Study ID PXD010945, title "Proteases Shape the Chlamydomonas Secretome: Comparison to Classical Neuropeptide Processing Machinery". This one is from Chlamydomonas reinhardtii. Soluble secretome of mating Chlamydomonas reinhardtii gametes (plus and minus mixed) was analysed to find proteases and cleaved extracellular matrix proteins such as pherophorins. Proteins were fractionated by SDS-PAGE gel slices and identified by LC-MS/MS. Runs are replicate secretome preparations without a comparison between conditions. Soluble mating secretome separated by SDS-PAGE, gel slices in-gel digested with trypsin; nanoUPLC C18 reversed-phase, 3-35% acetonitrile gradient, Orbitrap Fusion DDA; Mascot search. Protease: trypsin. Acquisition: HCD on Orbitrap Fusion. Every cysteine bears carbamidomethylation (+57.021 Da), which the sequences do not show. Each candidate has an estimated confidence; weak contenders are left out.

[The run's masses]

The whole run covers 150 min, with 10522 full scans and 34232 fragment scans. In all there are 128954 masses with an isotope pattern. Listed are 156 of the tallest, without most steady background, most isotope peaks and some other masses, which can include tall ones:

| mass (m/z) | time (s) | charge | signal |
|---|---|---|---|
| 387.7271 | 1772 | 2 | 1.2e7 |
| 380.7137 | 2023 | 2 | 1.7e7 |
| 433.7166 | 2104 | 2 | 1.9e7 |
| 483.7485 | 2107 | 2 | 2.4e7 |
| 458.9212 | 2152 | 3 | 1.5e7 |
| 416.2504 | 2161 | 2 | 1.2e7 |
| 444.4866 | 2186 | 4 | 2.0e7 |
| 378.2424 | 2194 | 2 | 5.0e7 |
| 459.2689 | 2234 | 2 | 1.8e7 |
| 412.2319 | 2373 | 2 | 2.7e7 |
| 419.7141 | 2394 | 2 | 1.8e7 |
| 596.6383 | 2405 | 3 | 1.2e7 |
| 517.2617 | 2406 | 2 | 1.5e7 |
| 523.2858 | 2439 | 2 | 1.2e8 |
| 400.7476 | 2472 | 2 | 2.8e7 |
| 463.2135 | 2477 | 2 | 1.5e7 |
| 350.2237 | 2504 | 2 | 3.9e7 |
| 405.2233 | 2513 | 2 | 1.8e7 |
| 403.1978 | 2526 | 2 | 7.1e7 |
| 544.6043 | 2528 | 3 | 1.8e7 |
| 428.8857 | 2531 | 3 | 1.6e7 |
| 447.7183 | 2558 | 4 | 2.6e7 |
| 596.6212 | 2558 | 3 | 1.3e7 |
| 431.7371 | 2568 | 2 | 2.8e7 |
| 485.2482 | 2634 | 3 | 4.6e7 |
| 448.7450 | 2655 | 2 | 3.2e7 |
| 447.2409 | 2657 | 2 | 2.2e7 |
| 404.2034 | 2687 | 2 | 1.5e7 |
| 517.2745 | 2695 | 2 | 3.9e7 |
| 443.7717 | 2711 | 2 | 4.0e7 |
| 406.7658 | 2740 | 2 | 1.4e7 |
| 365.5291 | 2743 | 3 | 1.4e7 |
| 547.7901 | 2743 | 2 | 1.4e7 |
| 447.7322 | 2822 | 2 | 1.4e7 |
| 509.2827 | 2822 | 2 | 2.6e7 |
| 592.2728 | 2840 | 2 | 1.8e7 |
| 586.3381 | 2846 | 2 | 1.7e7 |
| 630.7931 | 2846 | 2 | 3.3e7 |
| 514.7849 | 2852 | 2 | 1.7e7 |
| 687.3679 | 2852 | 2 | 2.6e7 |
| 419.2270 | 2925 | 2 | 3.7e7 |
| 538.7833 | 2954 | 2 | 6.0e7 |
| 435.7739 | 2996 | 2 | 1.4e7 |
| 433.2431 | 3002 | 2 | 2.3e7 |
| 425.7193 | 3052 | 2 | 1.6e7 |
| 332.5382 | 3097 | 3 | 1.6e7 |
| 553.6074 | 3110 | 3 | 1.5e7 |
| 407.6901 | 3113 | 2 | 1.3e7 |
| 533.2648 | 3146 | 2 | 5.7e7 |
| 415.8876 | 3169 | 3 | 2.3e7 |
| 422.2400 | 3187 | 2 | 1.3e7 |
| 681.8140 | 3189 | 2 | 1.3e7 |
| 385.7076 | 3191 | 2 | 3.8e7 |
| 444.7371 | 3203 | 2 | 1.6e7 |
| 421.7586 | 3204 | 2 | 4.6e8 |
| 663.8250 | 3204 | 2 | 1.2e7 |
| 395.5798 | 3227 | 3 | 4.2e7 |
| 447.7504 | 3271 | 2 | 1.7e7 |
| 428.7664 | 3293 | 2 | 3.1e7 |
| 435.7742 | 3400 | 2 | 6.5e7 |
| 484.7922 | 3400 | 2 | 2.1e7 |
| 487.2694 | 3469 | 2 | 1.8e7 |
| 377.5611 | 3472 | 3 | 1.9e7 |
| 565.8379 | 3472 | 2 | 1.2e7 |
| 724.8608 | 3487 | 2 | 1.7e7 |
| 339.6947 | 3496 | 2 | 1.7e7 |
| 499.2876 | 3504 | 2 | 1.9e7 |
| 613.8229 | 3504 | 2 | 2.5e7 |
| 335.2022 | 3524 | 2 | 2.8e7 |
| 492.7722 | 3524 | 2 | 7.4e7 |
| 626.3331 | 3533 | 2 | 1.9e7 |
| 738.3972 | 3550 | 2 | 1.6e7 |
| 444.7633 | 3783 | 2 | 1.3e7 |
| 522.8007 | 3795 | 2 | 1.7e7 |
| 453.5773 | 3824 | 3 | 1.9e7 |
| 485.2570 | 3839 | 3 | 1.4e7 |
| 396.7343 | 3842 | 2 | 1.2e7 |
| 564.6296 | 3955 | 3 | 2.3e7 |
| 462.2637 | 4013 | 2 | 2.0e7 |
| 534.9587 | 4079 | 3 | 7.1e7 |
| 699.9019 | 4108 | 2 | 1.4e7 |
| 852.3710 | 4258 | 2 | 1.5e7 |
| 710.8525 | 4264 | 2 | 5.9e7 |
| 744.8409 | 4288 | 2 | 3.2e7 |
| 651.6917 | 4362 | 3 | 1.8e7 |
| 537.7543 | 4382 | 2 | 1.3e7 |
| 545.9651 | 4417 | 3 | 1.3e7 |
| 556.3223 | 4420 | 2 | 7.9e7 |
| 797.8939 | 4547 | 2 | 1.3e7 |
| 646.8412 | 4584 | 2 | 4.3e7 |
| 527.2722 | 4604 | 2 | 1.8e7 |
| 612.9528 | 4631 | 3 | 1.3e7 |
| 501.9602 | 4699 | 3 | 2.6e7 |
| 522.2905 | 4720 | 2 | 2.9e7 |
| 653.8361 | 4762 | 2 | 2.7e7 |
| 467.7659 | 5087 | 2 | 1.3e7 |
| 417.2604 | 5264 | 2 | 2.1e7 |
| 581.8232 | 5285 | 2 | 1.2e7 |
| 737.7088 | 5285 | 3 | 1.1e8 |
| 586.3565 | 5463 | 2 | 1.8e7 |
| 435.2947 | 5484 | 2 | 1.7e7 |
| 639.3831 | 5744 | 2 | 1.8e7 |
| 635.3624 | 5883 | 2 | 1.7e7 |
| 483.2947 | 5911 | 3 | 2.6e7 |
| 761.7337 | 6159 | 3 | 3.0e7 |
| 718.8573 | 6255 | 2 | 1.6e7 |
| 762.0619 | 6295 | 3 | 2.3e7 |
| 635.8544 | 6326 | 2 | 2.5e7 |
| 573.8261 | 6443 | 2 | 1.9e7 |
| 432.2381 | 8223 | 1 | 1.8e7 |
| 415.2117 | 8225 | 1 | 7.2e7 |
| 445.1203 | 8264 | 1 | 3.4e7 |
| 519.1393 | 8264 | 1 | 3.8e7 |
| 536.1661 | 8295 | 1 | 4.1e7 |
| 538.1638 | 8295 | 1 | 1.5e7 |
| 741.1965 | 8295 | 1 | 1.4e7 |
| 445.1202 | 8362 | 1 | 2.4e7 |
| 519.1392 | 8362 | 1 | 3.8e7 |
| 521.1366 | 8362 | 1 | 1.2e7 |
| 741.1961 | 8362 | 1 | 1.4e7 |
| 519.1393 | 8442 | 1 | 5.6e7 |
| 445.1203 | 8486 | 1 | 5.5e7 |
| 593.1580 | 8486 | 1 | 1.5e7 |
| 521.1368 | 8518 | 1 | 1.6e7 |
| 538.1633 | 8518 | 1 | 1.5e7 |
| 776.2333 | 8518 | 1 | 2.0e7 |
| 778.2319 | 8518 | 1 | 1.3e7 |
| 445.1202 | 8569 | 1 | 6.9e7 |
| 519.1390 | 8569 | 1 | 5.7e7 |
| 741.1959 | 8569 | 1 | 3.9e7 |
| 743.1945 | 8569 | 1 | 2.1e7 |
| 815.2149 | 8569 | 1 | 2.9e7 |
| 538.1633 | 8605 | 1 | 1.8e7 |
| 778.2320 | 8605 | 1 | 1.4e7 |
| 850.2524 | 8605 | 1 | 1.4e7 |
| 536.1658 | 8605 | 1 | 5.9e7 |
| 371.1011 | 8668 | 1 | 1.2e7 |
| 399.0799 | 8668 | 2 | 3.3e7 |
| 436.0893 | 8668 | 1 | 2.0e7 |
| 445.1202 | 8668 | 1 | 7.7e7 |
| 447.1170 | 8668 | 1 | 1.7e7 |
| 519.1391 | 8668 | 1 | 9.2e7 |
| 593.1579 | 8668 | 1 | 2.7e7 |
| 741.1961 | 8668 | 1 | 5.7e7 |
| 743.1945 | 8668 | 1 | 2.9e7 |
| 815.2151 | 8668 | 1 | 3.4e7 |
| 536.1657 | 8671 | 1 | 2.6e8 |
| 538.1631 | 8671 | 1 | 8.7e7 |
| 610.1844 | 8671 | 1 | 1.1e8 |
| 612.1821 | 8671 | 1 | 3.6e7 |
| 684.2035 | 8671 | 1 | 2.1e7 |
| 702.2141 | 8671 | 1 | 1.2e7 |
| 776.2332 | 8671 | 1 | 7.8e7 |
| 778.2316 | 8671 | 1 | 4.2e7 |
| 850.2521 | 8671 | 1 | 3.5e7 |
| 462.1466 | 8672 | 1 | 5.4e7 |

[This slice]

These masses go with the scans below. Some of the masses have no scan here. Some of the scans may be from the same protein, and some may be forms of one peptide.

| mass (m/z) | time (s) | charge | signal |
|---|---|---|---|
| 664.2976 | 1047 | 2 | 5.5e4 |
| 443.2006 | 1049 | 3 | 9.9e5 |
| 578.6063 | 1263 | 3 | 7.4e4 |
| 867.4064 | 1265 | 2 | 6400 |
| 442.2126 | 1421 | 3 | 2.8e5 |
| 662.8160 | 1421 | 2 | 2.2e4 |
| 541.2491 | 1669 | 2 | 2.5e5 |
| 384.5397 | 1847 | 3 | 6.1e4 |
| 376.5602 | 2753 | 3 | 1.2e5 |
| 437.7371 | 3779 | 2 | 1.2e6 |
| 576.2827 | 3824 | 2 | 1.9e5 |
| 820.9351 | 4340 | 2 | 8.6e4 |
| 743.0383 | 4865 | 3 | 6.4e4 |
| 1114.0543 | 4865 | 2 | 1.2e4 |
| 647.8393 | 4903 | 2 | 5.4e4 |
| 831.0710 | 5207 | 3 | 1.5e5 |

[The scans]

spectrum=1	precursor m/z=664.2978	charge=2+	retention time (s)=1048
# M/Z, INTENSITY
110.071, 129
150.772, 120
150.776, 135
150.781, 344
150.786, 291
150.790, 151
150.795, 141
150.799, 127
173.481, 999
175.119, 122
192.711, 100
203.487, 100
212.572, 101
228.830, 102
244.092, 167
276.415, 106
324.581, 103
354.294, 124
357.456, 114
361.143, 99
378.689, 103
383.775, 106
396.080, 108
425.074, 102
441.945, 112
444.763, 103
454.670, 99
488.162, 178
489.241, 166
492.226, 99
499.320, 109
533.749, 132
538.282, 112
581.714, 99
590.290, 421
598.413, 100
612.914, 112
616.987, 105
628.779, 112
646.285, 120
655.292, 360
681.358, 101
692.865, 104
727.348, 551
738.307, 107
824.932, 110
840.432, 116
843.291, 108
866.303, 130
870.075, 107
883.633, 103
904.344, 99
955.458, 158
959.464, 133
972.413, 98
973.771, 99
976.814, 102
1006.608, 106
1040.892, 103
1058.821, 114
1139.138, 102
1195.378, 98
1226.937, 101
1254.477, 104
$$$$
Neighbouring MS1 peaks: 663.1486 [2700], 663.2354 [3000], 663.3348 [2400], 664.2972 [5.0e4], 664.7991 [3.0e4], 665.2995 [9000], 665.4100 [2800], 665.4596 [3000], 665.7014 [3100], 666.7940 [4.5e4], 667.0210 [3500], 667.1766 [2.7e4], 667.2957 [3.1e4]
Assignment: AGDEDIHTANER
Confidence: confident
Identified fragments: y6 = 727.348 | y5 = 590.290 | precursor-H2O++ = 655.292 | b5 = 488.162 | b3 = 244.092 | y4 = 489.241 | y8 = 955.458 | y9-H2O++ = 533.749 | imm(H) = 110.071 | y1 = 175.119 | y7 = 840.432 | y11++ = 628.779 | b7 = 738.307

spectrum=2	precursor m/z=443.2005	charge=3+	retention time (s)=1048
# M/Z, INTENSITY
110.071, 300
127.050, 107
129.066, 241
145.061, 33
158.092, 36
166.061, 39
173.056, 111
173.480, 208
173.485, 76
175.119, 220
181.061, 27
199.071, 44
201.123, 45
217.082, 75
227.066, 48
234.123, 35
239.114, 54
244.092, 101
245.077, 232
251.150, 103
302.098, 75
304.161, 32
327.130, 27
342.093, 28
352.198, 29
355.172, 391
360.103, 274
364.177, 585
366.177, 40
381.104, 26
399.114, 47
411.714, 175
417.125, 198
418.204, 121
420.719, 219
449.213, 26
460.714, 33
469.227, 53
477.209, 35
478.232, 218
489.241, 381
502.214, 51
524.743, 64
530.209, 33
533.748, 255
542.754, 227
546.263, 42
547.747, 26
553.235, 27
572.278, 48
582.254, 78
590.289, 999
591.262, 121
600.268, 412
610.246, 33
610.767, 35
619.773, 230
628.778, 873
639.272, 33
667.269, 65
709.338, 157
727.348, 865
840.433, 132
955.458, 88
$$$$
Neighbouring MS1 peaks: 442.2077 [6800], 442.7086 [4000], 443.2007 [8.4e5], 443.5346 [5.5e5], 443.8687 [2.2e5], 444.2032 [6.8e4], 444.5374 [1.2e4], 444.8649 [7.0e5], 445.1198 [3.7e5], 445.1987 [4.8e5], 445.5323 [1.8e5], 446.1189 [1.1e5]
Same neutral mass as scan 1, in a different charge state and at about the same time. Recurring here: that scan's b3, y1, y4, y5, y6, y7, y8 and y11++.
Assignment: AGDEDIHTANER
Confidence: confident
Identified fragments: y5 = 590.289 | y11++ = 628.778 | y6 = 727.348 | y6++ = 364.177 | y10++ = 600.268 | y6-H2O++ = 355.172 | y4 = 489.241 | imm(H) = 110.071 | internal DED = 360.103 | y9-H2O++ = 533.748 | b2 = 129.066 | internal DE = 245.077 | y11-H2O++ = 619.773 | y9++ = 542.754 | y1 = 175.119 | y7++ = 420.719 | y8++ = 478.232 | internal GDED = 417.125 | y7-H2O++ = 411.714 | y6-H2O = 709.338 | y7 = 840.433 | y3 = 418.204 | y10-H2O++ = 591.262 | internal GD = 173.056 | internal IH = 251.150 | b3 = 244.092 | y8 = 955.458 | internal GDE = 302.098 | internal DE-CO = 217.082 | internal HT = 239.114 | y8-H2O++ = 469.227 | internal DE-H2O = 227.066 | y5-H2O = 572.278 | internal DIH = 366.177 | y1-NH3 = 158.092 | internal GD-CO = 145.061 | y2 = 304.161 | internal IHT = 352.198 | internal DED-H2O = 342.093

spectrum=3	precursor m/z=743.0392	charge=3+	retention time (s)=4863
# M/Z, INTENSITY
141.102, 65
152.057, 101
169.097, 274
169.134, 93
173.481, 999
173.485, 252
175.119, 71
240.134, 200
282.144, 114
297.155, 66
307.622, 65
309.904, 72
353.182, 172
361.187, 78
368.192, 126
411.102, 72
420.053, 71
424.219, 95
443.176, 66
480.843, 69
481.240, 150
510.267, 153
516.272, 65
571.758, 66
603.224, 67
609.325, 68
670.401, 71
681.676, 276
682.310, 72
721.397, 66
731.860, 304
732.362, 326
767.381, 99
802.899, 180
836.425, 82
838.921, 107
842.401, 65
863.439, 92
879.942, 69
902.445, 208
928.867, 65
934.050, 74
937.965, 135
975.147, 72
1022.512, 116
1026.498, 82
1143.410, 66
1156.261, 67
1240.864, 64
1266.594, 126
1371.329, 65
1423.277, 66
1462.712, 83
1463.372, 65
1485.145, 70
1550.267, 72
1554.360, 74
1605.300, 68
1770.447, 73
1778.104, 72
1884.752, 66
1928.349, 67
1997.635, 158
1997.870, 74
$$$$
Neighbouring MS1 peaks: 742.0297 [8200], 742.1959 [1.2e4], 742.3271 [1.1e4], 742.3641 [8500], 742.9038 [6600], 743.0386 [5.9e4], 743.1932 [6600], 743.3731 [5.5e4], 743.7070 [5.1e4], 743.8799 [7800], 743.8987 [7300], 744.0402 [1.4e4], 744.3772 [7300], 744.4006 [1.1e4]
Assignment: [Acetyl]-AAPAAGAAAAPVTDDVDAEAFKR
Confidence: confident
Identified fragments: y13++ isotope = 732.362 | y13++ = 731.860 | y21+++ = 681.676 | y18++ = 902.445 | internal APA = 240.134 | y15++ = 802.899 | b4 = 353.182 | b6 = 481.240 | y19++ = 937.965 | y11 = 1266.594 | internal PAAGA = 368.192 | b3 = 282.144 | y14++ = 767.381 | b5 = 424.219 | y13 = 1462.712 | y7 = 836.425 | y1 = 175.119 | y6 = 721.397 | internal PAAG = 297.155

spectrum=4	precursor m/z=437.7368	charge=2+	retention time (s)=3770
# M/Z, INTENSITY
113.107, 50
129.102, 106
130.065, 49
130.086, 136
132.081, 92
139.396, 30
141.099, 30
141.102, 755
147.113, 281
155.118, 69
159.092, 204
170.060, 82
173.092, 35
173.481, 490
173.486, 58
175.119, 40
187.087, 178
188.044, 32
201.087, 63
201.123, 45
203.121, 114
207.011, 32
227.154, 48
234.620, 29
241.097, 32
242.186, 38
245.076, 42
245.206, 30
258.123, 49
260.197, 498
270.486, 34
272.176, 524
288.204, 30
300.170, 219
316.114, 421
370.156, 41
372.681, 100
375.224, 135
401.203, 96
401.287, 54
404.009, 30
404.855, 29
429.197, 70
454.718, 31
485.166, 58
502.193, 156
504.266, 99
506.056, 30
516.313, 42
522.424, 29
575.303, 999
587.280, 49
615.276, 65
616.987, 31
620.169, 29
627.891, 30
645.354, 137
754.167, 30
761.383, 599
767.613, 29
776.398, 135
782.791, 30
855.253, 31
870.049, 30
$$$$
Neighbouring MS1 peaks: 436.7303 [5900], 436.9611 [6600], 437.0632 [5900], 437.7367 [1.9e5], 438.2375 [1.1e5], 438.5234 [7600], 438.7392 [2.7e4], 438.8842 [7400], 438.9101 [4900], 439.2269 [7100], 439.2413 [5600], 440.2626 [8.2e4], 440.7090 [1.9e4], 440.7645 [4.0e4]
Assignment: LWAEDIK
Confidence: confident
Identified fragments: y5 = 575.303 | y6 = 761.383 | a2 = 272.176 | y2 = 260.197 | internal AED = 316.114 | y1 = 147.113 | b2 = 300.170 | imm(W) = 159.092 | internal WAED = 502.193 | y1-NH3 = 130.086 | y3 = 375.224 | y1-H2O = 129.102 | y6-NH3++ = 372.681 | y4 = 504.266 | internal AEDI = 429.197 | b5 = 615.276 | internal AE = 201.087 | internal WA = 258.123 | a5 = 587.280 | internal ED = 245.076 | y2-H2O = 242.186 | internal AE-CO = 173.092

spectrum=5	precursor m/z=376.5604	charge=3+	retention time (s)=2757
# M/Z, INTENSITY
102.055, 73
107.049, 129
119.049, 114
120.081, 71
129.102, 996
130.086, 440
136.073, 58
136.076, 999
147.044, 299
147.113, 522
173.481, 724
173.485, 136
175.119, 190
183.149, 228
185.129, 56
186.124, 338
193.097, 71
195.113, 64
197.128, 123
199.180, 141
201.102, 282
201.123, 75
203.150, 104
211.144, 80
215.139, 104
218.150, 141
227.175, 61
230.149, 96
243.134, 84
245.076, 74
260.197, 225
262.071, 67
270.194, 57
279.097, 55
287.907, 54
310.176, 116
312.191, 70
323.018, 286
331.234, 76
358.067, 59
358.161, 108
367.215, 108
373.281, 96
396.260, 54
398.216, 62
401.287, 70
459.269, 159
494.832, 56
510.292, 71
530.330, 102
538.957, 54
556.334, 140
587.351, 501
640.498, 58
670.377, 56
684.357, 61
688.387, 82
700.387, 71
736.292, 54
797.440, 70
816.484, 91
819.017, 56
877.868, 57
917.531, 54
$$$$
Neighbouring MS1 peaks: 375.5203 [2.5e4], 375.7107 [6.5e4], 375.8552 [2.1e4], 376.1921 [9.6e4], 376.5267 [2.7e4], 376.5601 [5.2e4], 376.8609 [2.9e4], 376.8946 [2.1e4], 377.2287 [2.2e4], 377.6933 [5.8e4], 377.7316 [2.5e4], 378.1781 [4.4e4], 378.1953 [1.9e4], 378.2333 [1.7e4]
Assignment: PLTKDELIAK
Confidence: confident
Identified fragments: y1-H2O = 129.102 | y1 = 147.113 | y1-NH3 = 130.086 | a2 = 183.149 | y8++ = 459.269 | y2 = 218.150 | y5-NH3 = 556.334 | internal DEL = 358.161 | y7 = 816.484 | y6 = 688.387 | b2 = 211.144 | y3 = 331.234 | y2-NH3 = 201.123 | imm(E) = 102.055 | b7 = 797.440 | b3 = 312.191 | b6 = 684.357 | y6-H2O = 670.377 | y8 = 917.531

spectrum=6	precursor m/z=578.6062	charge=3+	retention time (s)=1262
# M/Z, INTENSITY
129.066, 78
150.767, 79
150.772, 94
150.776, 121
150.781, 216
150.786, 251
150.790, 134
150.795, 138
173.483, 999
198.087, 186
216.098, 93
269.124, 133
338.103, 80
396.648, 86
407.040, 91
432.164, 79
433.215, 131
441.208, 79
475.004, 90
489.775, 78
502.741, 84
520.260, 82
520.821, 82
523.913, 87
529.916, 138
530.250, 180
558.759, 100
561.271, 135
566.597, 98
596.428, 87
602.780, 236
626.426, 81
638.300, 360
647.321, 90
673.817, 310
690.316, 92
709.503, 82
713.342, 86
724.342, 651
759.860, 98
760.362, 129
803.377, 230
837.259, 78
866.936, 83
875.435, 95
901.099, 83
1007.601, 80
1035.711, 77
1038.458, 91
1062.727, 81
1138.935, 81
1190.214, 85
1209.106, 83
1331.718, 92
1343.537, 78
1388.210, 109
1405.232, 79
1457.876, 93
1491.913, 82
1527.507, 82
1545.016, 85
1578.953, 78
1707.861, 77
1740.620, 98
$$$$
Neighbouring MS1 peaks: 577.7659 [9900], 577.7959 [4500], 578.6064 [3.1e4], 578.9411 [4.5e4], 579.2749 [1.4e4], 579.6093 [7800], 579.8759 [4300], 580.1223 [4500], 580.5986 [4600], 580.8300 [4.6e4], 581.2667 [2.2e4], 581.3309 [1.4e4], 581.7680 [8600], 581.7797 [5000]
Assignment: GASATAAAEEGKEQGSGGR
Confidence: confident
Identified fragments: y15++ = 724.342 | y13++ = 638.300 | y14++ = 673.817 | y12++ = 602.780 | y17++ = 803.377 | b3-H2O = 198.087 | y6 = 561.271 | b4-H2O = 269.124 | y5 = 433.215 | y16++ isotope = 760.362 | y16++ = 759.860 | y9 = 875.435 | b3 = 216.098 | y7 = 690.316 | y10++ = 502.741 | b6-H2O = 441.208 | b2 = 129.066

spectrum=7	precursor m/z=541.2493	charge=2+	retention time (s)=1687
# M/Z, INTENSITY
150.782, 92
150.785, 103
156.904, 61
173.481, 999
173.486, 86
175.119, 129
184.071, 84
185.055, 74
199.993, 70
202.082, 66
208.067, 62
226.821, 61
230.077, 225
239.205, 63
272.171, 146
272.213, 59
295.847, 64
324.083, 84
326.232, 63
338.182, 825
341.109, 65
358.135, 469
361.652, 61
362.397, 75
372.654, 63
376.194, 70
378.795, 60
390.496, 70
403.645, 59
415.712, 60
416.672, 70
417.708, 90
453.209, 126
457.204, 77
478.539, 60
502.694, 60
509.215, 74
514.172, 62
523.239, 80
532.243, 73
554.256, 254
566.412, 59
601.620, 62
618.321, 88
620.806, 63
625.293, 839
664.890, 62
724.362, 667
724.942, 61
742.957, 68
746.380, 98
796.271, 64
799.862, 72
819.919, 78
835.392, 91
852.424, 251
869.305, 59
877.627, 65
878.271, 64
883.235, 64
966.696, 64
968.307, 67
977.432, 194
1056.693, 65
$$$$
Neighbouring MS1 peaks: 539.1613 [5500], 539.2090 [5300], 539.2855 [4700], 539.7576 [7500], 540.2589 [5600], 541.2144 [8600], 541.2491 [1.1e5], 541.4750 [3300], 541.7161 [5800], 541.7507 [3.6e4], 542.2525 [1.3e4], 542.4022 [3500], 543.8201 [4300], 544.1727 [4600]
Assignment: NDQVATDYR
Confidence: confident
Identified fragments: y5 = 625.293 | y2 = 338.182 | y6 = 724.362 | b3 = 358.135 | y4 = 554.256 | y7 = 852.424 | b2 = 230.077 | y1 = 175.119 | y3 = 453.209 | y7-NH3 = 835.392 | y7-H2O++ = 417.708 | b4 = 457.204 | precursor-H2O++ = 532.243 | a2 = 202.082 | b3-NH3 = 341.109

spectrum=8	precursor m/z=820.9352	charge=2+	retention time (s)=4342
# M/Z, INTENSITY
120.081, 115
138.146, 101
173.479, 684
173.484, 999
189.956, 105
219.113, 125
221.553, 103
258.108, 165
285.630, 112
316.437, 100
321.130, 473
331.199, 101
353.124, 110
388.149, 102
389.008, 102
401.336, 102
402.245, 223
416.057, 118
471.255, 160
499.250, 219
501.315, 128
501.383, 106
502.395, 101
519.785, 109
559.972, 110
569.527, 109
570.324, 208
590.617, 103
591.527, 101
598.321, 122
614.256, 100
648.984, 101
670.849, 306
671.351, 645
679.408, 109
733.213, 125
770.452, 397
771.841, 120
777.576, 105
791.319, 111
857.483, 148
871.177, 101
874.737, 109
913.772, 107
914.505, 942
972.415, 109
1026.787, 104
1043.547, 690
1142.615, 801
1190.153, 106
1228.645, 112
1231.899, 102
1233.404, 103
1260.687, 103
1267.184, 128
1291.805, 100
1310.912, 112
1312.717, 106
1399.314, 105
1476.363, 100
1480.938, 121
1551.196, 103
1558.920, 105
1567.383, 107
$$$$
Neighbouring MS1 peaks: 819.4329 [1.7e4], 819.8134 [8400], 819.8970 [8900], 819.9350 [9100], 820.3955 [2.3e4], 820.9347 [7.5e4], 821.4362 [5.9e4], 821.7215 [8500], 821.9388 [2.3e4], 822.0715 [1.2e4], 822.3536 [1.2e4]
Assignment: AGEAGLVEGSPTAVGLGR
Confidence: confident
Identified fragments: y10 = 914.505 | y12 = 1142.615 | y11 = 1043.547 | y8 = 770.452 | y4 = 402.245 | b6 = 499.250 | a7 = 570.324 | b3 = 258.108 | a6 = 471.255 | y9 = 857.483 | y5 = 501.315 | b7 = 598.321 | y14 = 1312.717

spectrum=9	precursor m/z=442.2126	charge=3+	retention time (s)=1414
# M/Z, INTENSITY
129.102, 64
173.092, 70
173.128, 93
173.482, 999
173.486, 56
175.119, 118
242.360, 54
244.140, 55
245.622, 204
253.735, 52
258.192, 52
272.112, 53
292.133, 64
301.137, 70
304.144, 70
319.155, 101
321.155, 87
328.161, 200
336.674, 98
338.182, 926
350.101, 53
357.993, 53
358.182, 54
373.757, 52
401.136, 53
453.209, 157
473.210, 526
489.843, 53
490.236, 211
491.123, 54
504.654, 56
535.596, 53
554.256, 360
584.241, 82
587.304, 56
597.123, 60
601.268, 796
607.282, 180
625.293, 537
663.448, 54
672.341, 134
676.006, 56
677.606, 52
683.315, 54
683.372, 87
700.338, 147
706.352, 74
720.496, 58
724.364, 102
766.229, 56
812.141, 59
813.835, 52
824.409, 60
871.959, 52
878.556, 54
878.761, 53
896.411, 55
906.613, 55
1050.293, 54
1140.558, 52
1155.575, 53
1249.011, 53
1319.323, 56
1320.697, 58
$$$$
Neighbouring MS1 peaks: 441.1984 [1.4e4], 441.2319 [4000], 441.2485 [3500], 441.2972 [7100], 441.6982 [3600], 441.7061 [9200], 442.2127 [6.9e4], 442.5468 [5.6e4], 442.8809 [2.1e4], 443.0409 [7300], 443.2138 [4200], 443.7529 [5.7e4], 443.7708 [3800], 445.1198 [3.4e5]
Against scan 7, this peptide measures about 243.13 Da heavier. The peaks in common include that scan's y1, y2, y3, y4, y5 and y6. Moved by the same mass: scan 7's b2 to 473.210 (b4 here), b3 to 601.268 (b5 here), b4 to 700.338 (b6 here).
Assignment: SRNDQVATDYR
Confidence: confident
Identified fragments: y2 = 338.182 | b5 = 601.268 | y5 = 625.293 | b4 = 473.210 | y4 = 554.256 | y5-H2O = 607.282 | y3 = 453.209 | b6 = 700.338 | a6 = 672.341 | y1 = 175.119 | y6 = 724.364 | y2-NH3 = 321.155 | b5-NH3 = 584.241 | y6-H2O = 706.352 | y5-H2O++ = 304.144 | internal AT = 173.092 | b5++ = 301.137 | b5-H2O++ = 292.133 | b2 = 244.140 | b6-NH3 = 683.315 | b3 = 358.182

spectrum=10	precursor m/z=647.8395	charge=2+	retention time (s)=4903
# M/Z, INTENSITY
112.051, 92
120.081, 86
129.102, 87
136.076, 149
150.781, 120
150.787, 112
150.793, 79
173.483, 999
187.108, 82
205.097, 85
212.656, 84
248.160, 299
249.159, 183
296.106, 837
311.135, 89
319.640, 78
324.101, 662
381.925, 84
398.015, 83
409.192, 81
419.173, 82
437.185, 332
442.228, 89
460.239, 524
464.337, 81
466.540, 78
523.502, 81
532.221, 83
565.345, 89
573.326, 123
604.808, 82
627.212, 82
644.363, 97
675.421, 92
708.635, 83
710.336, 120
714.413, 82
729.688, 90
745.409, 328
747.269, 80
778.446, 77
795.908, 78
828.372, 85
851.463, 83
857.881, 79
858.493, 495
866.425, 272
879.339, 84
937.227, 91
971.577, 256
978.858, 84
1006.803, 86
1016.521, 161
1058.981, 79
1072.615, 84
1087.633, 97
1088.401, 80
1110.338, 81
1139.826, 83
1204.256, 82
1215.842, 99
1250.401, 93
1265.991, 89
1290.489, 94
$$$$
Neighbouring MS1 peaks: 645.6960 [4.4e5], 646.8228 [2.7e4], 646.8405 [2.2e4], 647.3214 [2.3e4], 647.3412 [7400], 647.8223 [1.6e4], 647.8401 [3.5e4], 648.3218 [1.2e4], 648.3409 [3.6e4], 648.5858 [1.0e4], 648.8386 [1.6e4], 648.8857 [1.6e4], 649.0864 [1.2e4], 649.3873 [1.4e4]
Assignment: CYIITALPDTK
Confidence: confident
Identified fragments: a2 = 296.106 | b2 = 324.101 | y4 = 460.239 | y8 = 858.493 | b3 = 437.185 | y7 = 745.409 | y2 = 248.160 | y9 = 971.577 | imm(Y) = 136.076 | y5 = 573.326 | y6 = 644.363 | y4-H2O = 442.228 | y1-H2O = 129.102 | b3-H2O = 419.173 | a3 = 409.192

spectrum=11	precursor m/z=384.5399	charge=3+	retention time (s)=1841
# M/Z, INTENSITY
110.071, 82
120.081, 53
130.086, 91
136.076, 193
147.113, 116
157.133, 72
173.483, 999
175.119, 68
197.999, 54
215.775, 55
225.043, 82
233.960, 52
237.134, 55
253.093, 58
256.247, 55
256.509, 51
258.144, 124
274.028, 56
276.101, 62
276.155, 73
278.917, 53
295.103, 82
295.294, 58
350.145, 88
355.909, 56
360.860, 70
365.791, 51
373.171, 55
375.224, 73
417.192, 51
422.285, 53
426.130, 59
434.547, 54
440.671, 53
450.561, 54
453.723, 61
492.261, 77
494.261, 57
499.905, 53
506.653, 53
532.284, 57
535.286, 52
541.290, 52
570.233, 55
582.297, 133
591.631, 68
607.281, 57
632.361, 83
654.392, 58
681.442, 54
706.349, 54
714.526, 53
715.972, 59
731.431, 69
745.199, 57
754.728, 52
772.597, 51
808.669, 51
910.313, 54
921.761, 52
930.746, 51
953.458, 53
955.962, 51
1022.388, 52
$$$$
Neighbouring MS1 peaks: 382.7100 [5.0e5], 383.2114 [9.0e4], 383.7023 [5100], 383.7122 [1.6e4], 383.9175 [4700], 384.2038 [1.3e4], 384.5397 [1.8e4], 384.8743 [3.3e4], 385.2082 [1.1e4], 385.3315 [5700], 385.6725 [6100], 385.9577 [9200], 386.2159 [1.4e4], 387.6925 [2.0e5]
Assignment: APDHVSAVVEK
Confidence: confident
Identified fragments: y2-H2O = 258.144 | y1 = 147.113 | y1-NH3 = 130.086 | y6 = 632.361 | imm(H) = 110.071 | y9++ = 492.261 | y2 = 276.155 | y3 = 375.224 | y10+++ = 360.860 | y7 = 731.431 | b6 = 607.281

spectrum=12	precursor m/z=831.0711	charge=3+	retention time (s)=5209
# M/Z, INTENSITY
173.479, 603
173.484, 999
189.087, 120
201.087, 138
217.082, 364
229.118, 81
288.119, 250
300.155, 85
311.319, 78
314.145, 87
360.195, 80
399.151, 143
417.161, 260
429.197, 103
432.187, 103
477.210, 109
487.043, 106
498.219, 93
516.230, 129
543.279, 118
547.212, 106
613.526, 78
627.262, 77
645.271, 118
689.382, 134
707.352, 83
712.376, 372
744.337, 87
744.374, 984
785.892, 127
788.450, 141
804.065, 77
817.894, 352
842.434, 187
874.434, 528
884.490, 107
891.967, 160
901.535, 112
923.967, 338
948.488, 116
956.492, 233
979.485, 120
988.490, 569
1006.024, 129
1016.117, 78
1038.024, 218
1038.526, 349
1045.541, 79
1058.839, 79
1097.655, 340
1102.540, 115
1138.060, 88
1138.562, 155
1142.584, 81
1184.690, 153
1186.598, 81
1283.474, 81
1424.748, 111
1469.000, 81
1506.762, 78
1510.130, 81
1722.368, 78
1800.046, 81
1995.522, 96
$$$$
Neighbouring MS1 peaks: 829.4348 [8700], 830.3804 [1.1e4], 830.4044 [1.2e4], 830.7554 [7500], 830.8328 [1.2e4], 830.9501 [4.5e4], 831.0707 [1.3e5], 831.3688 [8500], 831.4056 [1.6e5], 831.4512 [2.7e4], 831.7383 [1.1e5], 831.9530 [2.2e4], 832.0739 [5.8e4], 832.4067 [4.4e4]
Assignment: SEAEVEVLM[Oxidation]PGFTHLQNAM[Oxidation]TVR
Confidence: confident
Identified fragments: y13++ = 744.374 | y17++ = 988.490 | y15++ = 874.434 | y13-CH4SO++ = 712.376 | b2 = 217.082 | y14++ = 817.894 | y18++ isotope = 1038.526 | y16++ = 923.967 | b4 = 417.161 | b3 = 288.119 | y17-CH4SO++ = 956.492 | y18++ = 1038.024 | y15-CH4SO++ = 842.434 | y16-CH4SO++ = 891.967 | y20++ isotope = 1138.562 | b4-H2O = 399.151 | internal EA = 201.087 | b5 = 516.230 | y18-CH4SO++ = 1006.024 | y14-CH4SO++ = 785.892 | y17-H2O++ = 979.485 | a2 = 189.087 | y9++ = 543.279 | b6 = 645.271 | y8 = 948.488 | y19++ = 1102.540 | y8-CH4SO = 884.490 | internal EAEV = 429.197 | b5-H2O = 498.219 | y20++ = 1138.060 | b7 = 744.337 | internal AEV = 300.155 | y6 = 707.352 | internal EV = 229.118 | y10 = 1186.598 | internal VLM[Oxidation] = 360.195 | b6-H2O = 627.262
Probably mixed in: AAGNYSPVLVTQLEAK [z=2] - b4 = 314.145 | b5 = 477.210 | y6 = 689.382 | y7 = 788.450 | y8 = 901.535 | y10 = 1097.655 | y11 = 1184.690

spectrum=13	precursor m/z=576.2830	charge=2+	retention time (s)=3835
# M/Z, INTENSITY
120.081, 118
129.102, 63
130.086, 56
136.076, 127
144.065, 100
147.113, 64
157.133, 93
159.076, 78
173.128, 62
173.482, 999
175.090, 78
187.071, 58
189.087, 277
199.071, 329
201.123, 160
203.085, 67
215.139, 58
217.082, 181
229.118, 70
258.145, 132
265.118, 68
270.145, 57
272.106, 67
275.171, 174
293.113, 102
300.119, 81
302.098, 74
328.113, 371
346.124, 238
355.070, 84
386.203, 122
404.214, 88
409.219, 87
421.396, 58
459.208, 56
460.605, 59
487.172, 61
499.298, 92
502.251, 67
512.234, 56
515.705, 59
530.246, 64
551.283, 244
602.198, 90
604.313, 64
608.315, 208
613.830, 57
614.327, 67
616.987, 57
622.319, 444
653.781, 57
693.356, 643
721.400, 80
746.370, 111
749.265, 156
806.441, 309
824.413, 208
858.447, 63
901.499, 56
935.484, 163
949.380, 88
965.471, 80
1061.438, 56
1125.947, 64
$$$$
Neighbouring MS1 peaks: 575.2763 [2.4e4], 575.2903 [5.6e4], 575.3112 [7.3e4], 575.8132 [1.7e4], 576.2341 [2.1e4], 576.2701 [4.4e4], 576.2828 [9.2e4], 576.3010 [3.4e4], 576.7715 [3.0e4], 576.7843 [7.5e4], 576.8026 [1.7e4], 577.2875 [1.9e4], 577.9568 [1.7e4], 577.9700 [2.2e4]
Assignment: no confident match

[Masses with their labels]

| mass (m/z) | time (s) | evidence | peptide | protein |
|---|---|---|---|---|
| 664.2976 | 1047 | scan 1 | AGDEDIHTANER | ARG7 |
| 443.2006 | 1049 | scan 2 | AGDEDIHTANER | ARG7 |
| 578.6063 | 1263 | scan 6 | GASATAAAEEGKEQGSGGR | Ribosomal RNA-processing protein 43 (A0A2K3DAH0) |
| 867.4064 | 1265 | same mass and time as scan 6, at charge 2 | GASATAAAEEGKEQGSGGR | Ribosomal RNA-processing protein 43 (A0A2K3DAH0) |
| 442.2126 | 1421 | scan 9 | SRNDQVATDYR | ARG7 |
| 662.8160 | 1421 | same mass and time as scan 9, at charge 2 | SRNDQVATDYR | ARG7 |
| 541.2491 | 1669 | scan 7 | NDQVATDYR | ARG7 |
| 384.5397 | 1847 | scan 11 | APDHVSAVVEK | Ribosomal RNA-processing protein 43 (A0A2K3DAH0) |
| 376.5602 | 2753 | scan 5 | PLTKDELIAK | YbaK/aminoacyl-tRNA synthetase-associated domain-containing protein (A0A2K3D9I0) |
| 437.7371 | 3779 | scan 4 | LWAEDIK | ARG7 |
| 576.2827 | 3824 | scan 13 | unassigned | - |
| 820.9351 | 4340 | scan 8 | AGEAGLVEGSPTAVGLGR | Ribosomal RNA-processing protein 43 (A0A2K3DAH0) |
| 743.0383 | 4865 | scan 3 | [Acetyl]-AAPAAGAAAAPVTDDVDAEAFKR | Ribosomal RNA-processing protein 43 (A0A2K3DAH0) |
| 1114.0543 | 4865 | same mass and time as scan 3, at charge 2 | [Acetyl]-AAPAAGAAAAPVTDDVDAEAFKR | Ribosomal RNA-processing protein 43 (A0A2K3DAH0) |
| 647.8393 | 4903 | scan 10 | CYIITALPDTK | YbaK/aminoacyl-tRNA synthetase-associated domain-containing protein (A0A2K3D9I0) |
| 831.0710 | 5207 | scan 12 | SEAEVEVLM[Oxidation]PGFTHLQNAM[Oxidation]TVR | ARG7 |

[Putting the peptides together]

- Scans 1, 2, 4, 7, 9 and 12: 5 peptides of Argininosuccinate lyase (ARG7, P22675). These scans cover residues 41-47, 90-101, 119-129 and 154-175 of its 473 residues.
- Scans 3, 6, 8 and 11: 4 peptides of Ribosomal RNA-processing protein 43 (CHLRE_10g440900v5, A0A2K3DAH0). These scans cover residues 2-24, 115-125, 217-235 and 240-257 of its 339 residues.
- Scans 5 and 10: 2 peptides of YbaK/aminoacyl-tRNA synthetase-associated domain-containing protein (CHLRE_10g425950v5, A0A2K3D9I0). These scans cover residues 2-11 and 57-67 of its 330 residues.